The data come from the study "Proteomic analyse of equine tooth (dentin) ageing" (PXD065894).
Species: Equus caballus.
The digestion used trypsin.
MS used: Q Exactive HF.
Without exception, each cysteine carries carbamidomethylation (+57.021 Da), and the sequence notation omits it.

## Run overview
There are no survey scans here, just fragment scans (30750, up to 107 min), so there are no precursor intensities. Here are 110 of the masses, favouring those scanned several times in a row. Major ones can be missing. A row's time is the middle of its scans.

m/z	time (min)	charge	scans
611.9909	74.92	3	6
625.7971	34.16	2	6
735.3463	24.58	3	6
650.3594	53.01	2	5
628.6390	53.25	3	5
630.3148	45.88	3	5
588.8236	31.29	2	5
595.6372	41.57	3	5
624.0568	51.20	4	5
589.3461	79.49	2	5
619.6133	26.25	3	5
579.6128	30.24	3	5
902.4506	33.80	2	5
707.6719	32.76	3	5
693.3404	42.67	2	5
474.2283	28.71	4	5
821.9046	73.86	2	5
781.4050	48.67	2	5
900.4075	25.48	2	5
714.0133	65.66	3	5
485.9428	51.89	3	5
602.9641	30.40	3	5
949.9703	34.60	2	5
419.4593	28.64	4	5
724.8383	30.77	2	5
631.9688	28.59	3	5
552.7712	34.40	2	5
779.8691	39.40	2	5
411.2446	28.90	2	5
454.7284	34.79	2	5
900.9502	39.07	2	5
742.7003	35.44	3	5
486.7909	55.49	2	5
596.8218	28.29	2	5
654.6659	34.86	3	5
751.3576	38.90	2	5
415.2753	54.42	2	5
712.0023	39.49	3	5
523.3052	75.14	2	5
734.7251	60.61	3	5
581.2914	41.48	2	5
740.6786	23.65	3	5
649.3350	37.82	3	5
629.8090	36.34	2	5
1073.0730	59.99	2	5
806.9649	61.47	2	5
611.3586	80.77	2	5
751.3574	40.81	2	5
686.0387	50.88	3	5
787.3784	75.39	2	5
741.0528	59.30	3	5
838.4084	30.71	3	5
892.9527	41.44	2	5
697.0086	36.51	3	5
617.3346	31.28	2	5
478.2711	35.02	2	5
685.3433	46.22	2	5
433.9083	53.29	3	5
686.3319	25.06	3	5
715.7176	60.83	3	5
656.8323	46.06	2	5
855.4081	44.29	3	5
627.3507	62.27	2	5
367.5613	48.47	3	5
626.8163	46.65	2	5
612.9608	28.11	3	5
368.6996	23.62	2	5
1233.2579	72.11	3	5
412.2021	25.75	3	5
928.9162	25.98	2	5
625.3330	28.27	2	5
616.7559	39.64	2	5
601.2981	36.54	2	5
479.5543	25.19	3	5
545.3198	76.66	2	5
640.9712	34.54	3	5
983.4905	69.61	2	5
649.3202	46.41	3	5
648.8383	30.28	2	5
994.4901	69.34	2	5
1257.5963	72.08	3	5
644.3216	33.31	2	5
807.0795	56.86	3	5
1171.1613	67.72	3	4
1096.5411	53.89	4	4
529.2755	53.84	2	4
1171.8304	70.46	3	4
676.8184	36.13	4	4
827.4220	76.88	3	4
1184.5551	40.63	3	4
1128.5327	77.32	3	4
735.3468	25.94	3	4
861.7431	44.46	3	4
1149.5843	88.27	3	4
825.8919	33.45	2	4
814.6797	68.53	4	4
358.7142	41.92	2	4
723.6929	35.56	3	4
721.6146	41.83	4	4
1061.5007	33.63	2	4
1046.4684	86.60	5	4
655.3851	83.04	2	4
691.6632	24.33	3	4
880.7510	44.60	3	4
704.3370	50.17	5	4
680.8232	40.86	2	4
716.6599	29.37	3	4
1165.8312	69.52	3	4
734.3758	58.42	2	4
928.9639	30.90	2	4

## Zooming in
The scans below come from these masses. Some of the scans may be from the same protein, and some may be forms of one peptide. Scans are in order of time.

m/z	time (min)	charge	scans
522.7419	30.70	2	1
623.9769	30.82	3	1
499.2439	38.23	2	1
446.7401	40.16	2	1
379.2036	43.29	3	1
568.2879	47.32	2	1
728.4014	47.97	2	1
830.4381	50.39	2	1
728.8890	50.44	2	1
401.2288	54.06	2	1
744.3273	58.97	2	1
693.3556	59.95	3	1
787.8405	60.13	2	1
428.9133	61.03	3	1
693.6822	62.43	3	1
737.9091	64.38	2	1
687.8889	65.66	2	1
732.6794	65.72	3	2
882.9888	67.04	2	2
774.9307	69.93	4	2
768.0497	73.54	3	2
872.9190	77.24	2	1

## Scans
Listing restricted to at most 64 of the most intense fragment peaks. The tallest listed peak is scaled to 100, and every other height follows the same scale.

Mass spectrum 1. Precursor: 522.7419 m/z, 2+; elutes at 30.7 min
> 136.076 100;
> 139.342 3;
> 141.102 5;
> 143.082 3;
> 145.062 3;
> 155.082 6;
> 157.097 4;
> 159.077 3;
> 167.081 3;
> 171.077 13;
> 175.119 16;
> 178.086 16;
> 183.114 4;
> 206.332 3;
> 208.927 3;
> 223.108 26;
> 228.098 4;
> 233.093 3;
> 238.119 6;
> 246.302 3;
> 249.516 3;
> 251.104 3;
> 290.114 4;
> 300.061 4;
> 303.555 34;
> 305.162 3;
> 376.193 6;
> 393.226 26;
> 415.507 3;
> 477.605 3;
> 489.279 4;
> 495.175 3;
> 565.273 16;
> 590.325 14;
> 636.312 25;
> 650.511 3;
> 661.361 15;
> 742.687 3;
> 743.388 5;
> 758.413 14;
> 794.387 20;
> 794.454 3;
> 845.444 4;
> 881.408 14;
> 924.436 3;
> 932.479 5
Ranking:
1. YSGTAGDAFR, 99%
Peak annotations: immonium Y at 136.076; int SG at 145.062; int GT at 159.077; y1 at 175.119; a2 at 223.108; b2-H2O at 233.093; b2 at 251.104; b3-H2O at 290.114; y2-NH3 at 305.162; y3 at 393.226; y5 at 565.273; y6 at 636.312; y8 at 794.387; y9 at 881.408
Likely also present: LSSPATLNSR/2 at m/z 523.29, with y3 at 376.193; y4 at 489.279; y5 at 590.325; y6 at 661.361; y7 at 758.413; y8 at 845.444; y9 at 932.479

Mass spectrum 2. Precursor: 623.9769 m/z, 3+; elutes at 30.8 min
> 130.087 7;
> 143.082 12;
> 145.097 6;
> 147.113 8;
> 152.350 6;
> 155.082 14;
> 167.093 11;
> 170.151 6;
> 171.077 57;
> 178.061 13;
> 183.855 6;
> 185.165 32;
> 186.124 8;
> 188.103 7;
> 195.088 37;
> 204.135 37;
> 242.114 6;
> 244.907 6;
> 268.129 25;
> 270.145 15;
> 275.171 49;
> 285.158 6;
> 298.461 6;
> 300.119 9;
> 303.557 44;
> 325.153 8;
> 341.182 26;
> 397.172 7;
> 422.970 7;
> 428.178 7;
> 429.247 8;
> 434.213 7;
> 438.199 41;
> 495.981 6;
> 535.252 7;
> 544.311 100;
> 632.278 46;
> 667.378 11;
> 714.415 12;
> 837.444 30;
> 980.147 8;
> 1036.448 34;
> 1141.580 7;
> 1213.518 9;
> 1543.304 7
Ranking:
1. GHP[Oxidation]GPP[Oxidation]GPP[Oxidation]GEQGLP[Oxidation]GVAGK, 35%
Peak annotations: y1-NH3 at 130.087; y1 at 147.113; a2 at 167.093; y2-H2O at 186.124; b2 at 195.088; y2 at 204.135; int P[Oxidation]GP at 268.129; int P[Oxidation]GV at 270.145; y3 at 275.171; int GVAG at 285.158; int P[Oxidation]GE at 300.119; int GPP[Oxidation]G at 325.153; int GLP[Oxidation]G at 341.182; int PP[Oxidation]GE at 397.172; int P[Oxidation]GEQ at 428.178; int P[Oxidation]GPP[Oxidation]G at 438.199; int P[Oxidation]GPP[Oxidation]GP at 535.252; y6 at 544.311; b7 at 632.278; y8 at 714.415; y12 at 1141.580; b13 at 1213.518

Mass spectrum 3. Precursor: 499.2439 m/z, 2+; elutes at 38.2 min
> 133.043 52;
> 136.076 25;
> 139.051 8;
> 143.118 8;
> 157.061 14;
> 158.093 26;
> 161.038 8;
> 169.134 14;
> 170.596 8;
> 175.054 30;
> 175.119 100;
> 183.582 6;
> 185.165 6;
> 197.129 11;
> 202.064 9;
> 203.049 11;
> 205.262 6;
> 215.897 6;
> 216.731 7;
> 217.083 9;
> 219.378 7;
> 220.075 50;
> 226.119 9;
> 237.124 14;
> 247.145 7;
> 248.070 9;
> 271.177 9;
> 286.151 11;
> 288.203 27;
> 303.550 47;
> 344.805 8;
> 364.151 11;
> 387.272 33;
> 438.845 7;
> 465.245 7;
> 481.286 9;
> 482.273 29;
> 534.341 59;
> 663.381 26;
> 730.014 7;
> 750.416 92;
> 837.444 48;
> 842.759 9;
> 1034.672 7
Ranking:
1. CSSEFVIR, 99%
Peak annotations: a1 at 133.043; y1-NH3 at 158.093; y1 at 175.119; int SE at 217.083; a2 at 220.075; int FV at 247.145; b2 at 248.070; y2-NH3 at 271.177; y2 at 288.203; int SEF at 364.151; y3 at 387.272; y4 at 534.341; y5 at 663.381; y6 at 750.416; y7 at 837.444

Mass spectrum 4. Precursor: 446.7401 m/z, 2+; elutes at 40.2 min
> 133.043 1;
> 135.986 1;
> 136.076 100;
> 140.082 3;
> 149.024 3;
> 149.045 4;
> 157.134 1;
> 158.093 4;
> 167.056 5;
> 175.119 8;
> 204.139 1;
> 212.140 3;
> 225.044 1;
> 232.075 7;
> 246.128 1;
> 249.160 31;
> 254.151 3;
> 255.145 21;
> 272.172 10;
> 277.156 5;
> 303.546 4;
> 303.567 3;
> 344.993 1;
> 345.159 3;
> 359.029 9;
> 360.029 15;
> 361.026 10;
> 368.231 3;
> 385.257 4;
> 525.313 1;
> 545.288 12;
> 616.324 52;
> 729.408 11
Ranking:
1. YLACLPR, 99%
Peak annotations: immonium C(cam) at 133.043; immonium Y at 136.076; y1-NH3 at 158.093; y1 at 175.119; int AC at 232.075; a2 at 249.160; y2-NH3 at 255.145; y2 at 272.172; b2 at 277.156; int LAC at 345.159; y3-NH3 at 368.231; y3 at 385.257; y4 at 545.288; y5 at 616.324; y6 at 729.408

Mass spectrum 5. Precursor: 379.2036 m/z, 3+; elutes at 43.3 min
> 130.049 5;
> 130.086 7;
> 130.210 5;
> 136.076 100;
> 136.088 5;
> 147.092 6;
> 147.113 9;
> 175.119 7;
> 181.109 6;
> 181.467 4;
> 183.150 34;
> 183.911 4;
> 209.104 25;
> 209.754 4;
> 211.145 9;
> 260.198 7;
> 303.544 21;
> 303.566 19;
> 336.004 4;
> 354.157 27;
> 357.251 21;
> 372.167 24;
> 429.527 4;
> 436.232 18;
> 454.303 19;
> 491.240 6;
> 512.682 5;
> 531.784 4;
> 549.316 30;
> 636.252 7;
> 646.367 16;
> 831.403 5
Ranking:
1. HAYFYPPLK, 99%
Peak annotations: y1-NH3 at 130.086; immonium Y at 136.076; y1 at 147.113; a2 at 181.109; int PL-CO at 183.150; b2 at 209.104; int PL at 211.145; y2 at 260.198; b3-H2O at 354.157; y3 at 357.251; b3 at 372.167; y4 at 454.303

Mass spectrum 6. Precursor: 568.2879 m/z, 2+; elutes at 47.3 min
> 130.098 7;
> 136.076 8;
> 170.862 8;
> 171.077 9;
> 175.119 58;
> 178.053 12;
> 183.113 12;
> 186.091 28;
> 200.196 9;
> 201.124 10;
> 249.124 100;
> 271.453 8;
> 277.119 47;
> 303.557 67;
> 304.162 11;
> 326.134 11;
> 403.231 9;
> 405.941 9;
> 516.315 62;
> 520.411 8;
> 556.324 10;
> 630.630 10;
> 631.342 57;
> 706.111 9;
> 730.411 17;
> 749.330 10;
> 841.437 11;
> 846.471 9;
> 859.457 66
Ranking:
1. FEEVDLVER, 99%
Peak annotations: y1 at 175.119; a2 at 249.124; b2 at 277.119; y2 at 304.162; y3 at 403.231; y4 at 516.315; y5 at 631.342; y6 at 730.411; y7-H2O at 841.437; y7 at 859.457

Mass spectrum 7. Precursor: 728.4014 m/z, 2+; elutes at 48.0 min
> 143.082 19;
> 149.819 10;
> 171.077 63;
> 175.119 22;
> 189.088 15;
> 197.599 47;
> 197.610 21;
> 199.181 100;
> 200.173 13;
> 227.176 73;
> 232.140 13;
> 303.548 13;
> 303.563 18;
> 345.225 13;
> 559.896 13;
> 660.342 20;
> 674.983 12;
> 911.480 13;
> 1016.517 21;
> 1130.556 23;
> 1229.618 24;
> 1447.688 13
Ranking:
1. LLVNENLNSNLGR, 99%
Peak annotations: y1 at 175.119; a2 at 199.181; b2 at 227.176; y2 at 232.140; y3 at 345.225; y6 at 660.342; y9 at 1016.517; y10 at 1130.556; y11 at 1229.618

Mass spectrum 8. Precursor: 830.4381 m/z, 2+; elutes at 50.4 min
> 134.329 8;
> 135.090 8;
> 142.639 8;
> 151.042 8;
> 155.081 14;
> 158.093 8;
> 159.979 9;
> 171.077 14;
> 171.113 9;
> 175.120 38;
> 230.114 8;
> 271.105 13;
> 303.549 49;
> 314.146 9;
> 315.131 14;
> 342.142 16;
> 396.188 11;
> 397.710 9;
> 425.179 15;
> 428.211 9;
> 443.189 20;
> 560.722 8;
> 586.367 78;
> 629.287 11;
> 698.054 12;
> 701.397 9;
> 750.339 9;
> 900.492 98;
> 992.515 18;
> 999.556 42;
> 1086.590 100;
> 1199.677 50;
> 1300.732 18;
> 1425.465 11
Ranking:
1. SGSGATLSVAGADVQALR, 90%
Peak annotations: y1-NH3 at 158.093; int VA at 171.113; y1 at 175.120; int GAT at 230.114; b4-H2O at 271.105; int AGAD at 315.131; b5-H2O at 342.142; b6-H2O at 443.189; y5 at 586.367; y6 at 701.397; y9 at 900.492; y10 at 999.556; y11 at 1086.590; y12 at 1199.677; y13 at 1300.732

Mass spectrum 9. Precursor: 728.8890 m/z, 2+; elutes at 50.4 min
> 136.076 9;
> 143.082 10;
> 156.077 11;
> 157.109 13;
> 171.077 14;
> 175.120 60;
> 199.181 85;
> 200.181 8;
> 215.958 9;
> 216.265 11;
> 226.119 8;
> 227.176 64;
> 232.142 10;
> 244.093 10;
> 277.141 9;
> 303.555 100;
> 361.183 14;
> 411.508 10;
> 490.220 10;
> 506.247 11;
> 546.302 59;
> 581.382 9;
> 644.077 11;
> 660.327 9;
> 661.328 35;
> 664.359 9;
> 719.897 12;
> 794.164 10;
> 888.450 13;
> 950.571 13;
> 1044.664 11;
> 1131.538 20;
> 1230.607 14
Relative to scan 7, the neutral mass is about 0.98 Da heavier. The peaks in common include that scan's b2, y1 and y2. Moved by the same mass: scan 7's y6 to 661.328, y10 to 1131.538, y11 to 1230.607.
Ranking:
1. LLVNENLN[Deamidated]SNLGR, 90%
Peak annotations: y1-H2O at 157.109; y1 at 175.120; a2 at 199.181; b2 at 227.176; y2 at 232.142; int NE at 244.093; y5 at 546.302; y6 at 661.328; parent-H2O(2+) at 719.897; y8 at 888.450; y10 at 1131.538; y11 at 1230.607

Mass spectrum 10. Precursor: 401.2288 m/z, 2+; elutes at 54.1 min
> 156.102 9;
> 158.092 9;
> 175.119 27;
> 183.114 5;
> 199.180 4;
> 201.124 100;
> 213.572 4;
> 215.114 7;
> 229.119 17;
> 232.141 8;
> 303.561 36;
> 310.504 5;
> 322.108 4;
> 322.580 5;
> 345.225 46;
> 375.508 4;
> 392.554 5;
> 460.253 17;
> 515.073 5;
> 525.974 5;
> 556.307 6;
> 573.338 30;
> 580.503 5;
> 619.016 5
Ranking:
1. DLLDIGR, 99%
Peak annotations: y1-NH3 at 158.092; y1 at 175.119; a2 at 201.124; y2-NH3 at 215.114; b2 at 229.119; y2 at 232.141; y3 at 345.225; y4 at 460.253; y5-NH3 at 556.307; y5 at 573.338

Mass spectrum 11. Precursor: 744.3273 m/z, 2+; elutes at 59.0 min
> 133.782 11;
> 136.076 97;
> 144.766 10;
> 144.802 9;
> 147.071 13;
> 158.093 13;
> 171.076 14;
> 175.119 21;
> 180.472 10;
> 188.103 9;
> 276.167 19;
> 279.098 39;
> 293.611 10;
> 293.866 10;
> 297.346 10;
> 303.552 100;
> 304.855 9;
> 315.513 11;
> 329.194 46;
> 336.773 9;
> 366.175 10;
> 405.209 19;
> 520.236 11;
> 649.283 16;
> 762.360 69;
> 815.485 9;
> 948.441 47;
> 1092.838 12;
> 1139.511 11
Ranking:
1. YDNFWLEDETR, 99%
Peak annotations: immonium Y at 136.076; y1-NH3 at 158.093; y1 at 175.119; y2 at 276.167; b2 at 279.098; y3 at 405.209; y4 at 520.236; y5 at 649.283; y6 at 762.360; y7 at 948.441

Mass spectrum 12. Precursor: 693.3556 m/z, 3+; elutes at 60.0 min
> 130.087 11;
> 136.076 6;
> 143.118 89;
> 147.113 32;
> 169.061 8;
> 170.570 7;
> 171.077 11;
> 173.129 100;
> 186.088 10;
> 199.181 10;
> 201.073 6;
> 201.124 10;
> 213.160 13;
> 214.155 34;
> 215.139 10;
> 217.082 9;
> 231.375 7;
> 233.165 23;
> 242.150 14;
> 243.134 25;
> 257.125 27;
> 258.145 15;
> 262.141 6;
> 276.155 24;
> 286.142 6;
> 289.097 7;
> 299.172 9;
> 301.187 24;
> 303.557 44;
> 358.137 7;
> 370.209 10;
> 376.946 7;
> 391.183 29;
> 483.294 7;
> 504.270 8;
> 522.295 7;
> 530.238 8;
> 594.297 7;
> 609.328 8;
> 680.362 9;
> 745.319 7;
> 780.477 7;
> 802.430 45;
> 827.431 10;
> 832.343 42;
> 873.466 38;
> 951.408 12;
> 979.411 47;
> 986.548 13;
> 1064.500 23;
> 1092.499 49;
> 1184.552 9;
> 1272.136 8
Ranking:
1. SENRSEEFLIAGQLLDEK, 99%
Peak annotations: y1-NH3 at 130.087; y1 at 147.113; b2 at 217.082; int IAG at 242.150; int AGQ at 257.125; y2-H2O at 258.145; y2 at 276.155; int GQL at 299.172; int IAGQ at 370.209; y3 at 391.183; y4 at 504.270; y7 at 802.430; b7 at 832.343; y8 at 873.466; b8 at 979.411; y9 at 986.548; a9 at 1064.500; b9 at 1092.499

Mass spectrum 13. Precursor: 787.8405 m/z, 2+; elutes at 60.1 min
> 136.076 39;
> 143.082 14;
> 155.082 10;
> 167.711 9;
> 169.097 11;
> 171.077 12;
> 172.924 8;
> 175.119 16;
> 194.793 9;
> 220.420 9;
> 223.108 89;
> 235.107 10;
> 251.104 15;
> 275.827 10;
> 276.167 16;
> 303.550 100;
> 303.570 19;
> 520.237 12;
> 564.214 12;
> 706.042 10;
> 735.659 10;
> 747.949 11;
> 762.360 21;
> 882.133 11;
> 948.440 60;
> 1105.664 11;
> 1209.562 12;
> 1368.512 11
Compared with scan 11, this peptide measures about 87.03 Da heavier. Recurring here: scan 11's y1, y2, y4, y6 and y7.
Ranking:
1. SYDNFWLEDETR, 99%
Peak annotations: immonium Y at 136.076; y1 at 175.119; a2 at 223.108; b2 at 251.104; y2 at 276.167; y4 at 520.237; y6 at 762.360; y7 at 948.440; y9 at 1209.562

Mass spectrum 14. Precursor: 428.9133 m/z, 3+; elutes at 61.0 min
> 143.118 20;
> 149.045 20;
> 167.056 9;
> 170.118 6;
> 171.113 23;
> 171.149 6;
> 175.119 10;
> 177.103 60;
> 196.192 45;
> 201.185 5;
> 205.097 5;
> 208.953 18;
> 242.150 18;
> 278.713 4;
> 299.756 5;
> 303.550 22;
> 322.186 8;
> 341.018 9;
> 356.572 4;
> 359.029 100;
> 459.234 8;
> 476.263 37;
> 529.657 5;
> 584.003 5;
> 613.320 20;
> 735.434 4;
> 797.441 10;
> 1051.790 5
Ranking:
1. GFLGIALHPGFR, 99%
Peak annotations: y1 at 175.119; a2 at 177.103; b2 at 205.097; int GIA at 242.150; y2 at 322.186; y4-NH3 at 459.234; y4 at 476.263; y5 at 613.320; y7 at 797.441

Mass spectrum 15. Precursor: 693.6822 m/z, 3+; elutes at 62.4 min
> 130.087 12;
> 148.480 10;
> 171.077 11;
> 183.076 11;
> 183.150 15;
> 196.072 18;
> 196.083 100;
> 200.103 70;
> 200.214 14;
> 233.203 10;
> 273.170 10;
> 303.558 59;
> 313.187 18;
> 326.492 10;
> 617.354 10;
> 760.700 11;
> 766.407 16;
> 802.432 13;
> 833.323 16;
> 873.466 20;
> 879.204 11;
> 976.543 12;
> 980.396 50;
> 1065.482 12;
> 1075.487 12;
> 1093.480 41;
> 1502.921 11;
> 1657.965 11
Against scan 12, this peptide measures about 0.98 Da heavier. Shared peaks include scan 12's y7 and y8. Shifted by that mass: scan 12's b7 to 833.323, b8 to 980.396, b9 to 1093.480.
Ranking:
1. SEN[Deamidated]RSEEFLIAGQLLDEK, 80%
Peak annotations: y1-NH3 at 130.087; y5 at 617.354; y7 at 802.432; b7 at 833.323; y8 at 873.466; b8 at 980.396; a9 at 1065.482; b9 at 1093.480

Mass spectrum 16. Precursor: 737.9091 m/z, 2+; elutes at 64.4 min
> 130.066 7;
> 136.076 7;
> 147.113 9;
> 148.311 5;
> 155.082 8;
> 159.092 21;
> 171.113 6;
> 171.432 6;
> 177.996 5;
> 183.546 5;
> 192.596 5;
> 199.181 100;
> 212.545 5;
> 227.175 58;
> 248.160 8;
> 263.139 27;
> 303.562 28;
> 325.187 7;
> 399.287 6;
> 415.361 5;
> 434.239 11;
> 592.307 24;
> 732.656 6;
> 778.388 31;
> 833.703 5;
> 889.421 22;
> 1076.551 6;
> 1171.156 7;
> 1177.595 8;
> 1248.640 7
Ranking:
1. LLATGIQWGTWTK, 99%
Peak annotations: y1 at 147.113; immonium W at 159.092; int GI at 171.113; a2 at 199.181; b2 at 227.175; y2 at 248.160; y3 at 434.239; y5 at 592.307; y6 at 778.388; y7-NH3 at 889.421; y9 at 1076.551; y10 at 1177.595; y11 at 1248.640

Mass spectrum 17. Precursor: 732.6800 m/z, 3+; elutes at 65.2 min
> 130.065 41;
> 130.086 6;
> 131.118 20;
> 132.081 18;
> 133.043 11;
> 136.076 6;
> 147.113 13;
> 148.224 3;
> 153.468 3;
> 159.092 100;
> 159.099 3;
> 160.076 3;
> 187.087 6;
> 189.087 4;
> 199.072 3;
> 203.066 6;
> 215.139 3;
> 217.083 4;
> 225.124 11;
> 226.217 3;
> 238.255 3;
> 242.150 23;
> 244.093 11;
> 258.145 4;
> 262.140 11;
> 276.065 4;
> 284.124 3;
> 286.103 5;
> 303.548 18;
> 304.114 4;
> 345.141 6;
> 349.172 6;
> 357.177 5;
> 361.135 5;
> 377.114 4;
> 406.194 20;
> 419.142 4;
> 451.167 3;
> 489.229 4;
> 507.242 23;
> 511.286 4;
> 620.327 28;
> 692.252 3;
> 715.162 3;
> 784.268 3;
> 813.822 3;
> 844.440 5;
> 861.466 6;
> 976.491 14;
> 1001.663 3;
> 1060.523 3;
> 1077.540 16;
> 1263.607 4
Ranking:
1. LQSDTDCLWTDQLLTGSDK, 99%
Peak annotations: y1-NH3 at 130.086; immonium C(cam) at 133.043; y1 at 147.113; immonium W at 159.092; int DT-CO at 189.087; int DT-H2O at 199.072; int SD at 203.066; int LT at 215.139; int DT at 217.083; b2-NH3 at 225.124; b2 at 242.150; int DQ at 244.093; y2 at 262.140; int DC at 276.065; int SDT-H2O at 286.103; int SDT at 304.114; int TDQ at 345.141; y3 at 349.172; int DQL at 357.177; int TGSD at 361.135; int TDC at 377.114; y4 at 406.194; int SDTD at 419.142; y5-H2O at 489.229; y5 at 507.242; y6 at 620.327; y8-NH3 at 844.440; y8 at 861.466; y9 at 976.491; y10-NH3 at 1060.523; y10 at 1077.540

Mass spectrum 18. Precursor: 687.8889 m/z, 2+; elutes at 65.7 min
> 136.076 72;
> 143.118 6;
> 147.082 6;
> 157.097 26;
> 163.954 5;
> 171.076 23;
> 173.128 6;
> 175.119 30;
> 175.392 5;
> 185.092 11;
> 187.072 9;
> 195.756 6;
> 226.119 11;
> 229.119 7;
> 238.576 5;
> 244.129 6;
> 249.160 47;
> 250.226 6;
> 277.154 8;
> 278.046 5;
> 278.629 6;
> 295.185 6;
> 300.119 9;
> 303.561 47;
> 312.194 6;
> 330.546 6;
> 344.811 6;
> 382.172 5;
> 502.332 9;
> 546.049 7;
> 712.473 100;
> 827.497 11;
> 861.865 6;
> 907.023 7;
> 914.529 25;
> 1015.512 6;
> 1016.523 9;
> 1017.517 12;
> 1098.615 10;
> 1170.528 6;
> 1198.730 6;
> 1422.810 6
Ranking:
1. LYSPSDPLTLLR, 99%
Peak annotations: immonium Y at 136.076; int SP-CO at 157.097; y1 at 175.119; int SP at 185.092; a2 at 249.160; b2 at 277.154; int PSD at 300.119; int PLT at 312.194; y4 at 502.332; y6 at 712.473; y7 at 827.497; y8 at 914.529; y10 at 1098.615

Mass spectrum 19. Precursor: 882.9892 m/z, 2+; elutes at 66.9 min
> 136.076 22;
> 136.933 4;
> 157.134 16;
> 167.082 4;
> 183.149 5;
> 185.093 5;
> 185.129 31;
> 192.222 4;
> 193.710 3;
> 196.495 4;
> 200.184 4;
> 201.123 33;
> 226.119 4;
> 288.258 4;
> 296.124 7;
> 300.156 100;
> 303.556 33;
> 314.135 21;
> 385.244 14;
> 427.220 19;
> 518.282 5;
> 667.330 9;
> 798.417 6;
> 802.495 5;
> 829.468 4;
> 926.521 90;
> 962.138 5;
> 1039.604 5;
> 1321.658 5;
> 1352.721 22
Ranking:
1. LADIPSELPPTLEELK, 90%
Peak annotations: a2 at 157.134; int PS-H2O at 167.082; int PS at 185.093; b2 at 185.129; int PSE-H2O at 296.124; b3 at 300.156; int PSE at 314.135; int IPSE at 427.220; y4 at 518.282; int PPTLEE at 667.330; y7 at 829.468; y8 at 926.521; y9 at 1039.604; y12 at 1352.721

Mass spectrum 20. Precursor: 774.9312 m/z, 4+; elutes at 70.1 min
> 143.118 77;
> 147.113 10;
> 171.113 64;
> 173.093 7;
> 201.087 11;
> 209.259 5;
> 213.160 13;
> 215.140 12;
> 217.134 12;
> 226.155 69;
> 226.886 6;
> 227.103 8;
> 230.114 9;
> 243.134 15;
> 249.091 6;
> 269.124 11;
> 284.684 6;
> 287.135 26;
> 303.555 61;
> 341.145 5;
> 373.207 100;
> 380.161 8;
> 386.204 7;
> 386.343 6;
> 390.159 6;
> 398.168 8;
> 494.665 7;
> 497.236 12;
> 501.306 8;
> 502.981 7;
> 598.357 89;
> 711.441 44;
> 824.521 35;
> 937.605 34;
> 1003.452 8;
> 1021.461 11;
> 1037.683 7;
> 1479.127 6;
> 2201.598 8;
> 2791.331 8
Ranking:
1. VAEGTQVIELPFKGDDITM[Oxidation]VLILPKPEK, 90%
Peak annotations: a2 at 143.118; y1 at 147.113; b2 at 171.113; int AE-CO at 173.093; int AE at 201.087; int VI at 213.160; int IT at 215.140; int PK at 226.155; int PE at 227.103; int TQ at 230.114; int IE at 243.134; int TM[Oxidation] at 249.091; int GTQ-H2O at 269.124; int GTQ at 287.135; y3 at 373.207; int GTQV at 386.204; y4 at 501.306; y5 at 598.357; y6 at 711.441; y7 at 824.521; y8 at 937.605

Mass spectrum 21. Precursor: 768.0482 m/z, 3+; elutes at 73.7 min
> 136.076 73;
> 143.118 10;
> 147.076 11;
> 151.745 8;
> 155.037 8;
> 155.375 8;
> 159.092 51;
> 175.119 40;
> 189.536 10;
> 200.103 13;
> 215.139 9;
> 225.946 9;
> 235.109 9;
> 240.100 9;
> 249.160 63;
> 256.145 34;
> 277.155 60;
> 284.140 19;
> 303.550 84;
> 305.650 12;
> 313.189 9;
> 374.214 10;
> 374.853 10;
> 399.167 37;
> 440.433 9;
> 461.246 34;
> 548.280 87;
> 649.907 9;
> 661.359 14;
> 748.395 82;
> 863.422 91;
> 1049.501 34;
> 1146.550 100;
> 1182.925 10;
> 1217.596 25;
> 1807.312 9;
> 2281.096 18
Ranking:
1. LYITTCSFVAPWN[Deamidated]SLSSAQR, 99%
Peak annotations: immonium Y at 136.076; immonium W at 159.092; y1 at 175.119; int AQ at 200.103; int IT at 215.139; int SF at 235.109; a2 at 249.160; int PW-CO at 256.145; b2 at 277.155; int PW at 284.140; y3 at 374.214; int PWN[Deamidated] at 399.167; y4 at 461.246; y5 at 548.280; y6 at 661.359; y7 at 748.395; y8 at 863.422; y9 at 1049.501; y10 at 1146.550; y11 at 1217.596

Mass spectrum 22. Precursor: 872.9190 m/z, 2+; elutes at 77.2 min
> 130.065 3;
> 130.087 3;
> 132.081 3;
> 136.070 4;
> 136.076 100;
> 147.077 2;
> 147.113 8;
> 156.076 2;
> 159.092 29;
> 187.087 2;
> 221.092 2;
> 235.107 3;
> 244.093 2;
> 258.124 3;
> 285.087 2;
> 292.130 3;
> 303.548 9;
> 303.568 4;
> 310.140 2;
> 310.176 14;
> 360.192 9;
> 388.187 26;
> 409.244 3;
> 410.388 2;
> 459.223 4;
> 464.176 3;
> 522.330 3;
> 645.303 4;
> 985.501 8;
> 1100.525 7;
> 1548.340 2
Ranking:
1. [Gln->pyro-Glu]-QLYAWDDGYQIVYK, 99%
Peak annotations: y1-NH3 at 130.087; immonium Y at 136.076; y1 at 147.113; immonium W at 159.092; int GY at 221.092; int YA at 235.107; int AW at 258.124; int YQ at 292.130; y2 at 310.176; a3 at 360.192; b3 at 388.187; y3 at 409.244; b4 at 459.223; int DGYQ at 464.176; y4 at 522.330; b5 at 645.303; y8 at 985.501; y9 at 1100.525

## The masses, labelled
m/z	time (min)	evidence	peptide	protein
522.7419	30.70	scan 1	YSGTAGDAFR	ANGPTL5
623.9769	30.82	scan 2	GHP[Oxidation]GPP[Oxidation]GPP[Oxidation]GEQGLP[Oxidation]GVAGK (only a guess)	COL5A1, if the peptide is right
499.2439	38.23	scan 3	CSSEFVIR	TIMP1
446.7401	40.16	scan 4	YLACLPR	TIMP1
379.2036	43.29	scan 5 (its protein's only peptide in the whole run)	HAYFYPPLK	IBSP (rests on one peptide)
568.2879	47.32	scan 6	FEEVDLVER	HHIPL1
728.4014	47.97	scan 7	LLVNENLNSNLGR	HHIPL1
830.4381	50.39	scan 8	SGSGATLSVAGADVQALR	QSOX1
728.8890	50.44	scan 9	LLVNENLN[Deamidated]SNLGR	HHIPL1
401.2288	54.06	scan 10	DLLDIGR	CFB
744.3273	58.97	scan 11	YDNFWLEDETR	ANGPTL5
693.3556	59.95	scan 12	SENRSEEFLIAGQLLDEK	TIMP1
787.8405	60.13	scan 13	SYDNFWLEDETR	ANGPTL5
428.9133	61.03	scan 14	GFLGIALHPGFR	HHIPL1
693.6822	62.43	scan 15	SEN[Deamidated]RSEEFLIAGQLLDEK (uncertain)	TIMP1, if the peptide is right
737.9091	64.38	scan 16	LLATGIQWGTWTK	ANGPTL5
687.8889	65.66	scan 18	LYSPSDPLTLLR	QSOX1
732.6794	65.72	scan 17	LQSDTDCLWTDQLLTGSDK	TIMP1
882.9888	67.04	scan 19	LADIPSELPPTLEELK	ECM2
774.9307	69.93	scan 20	VAEGTQVIELPFKGDDITM[Oxidation]VLILPKPEK	SERPINC1
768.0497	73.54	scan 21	LYITTCSFVAPWN[Deamidated]SLSSAQR	TIMP1
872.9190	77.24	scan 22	[Gln->pyro-Glu]-QLYAWDDGYQIVYK	OLFML3

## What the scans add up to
- Scans 1, 11, 13 and 16: 4 peptides of Angiopoietin like 5 (ANGPTL5, F6TIT9). These scans cover residues 258-269, 278-287 and 353-365 of its 388 residues.
- Scans 3, 4, 12, 17 and 21: 5 peptides of Metalloproteinase inhibitor 1 (TIMP1, O02722). These scans cover residues 36-43, 99-136, 162-180 and 186-192 of its 207 residues. Scan 15 may belong here too.
- Scans 6, 7, 9 and 14: 3 peptides of HHIP like 1 (HHIPL1, F6SQN2). These scans cover residues 170-182, 259-270 and 434-442 of its 791 residues.
- Scans 8 and 18: 2 peptides of Sulfhydryl oxidase (QSOX1, A0A9L0RP87). These scans cover residues 34-45 and 129-146 of its 711 residues.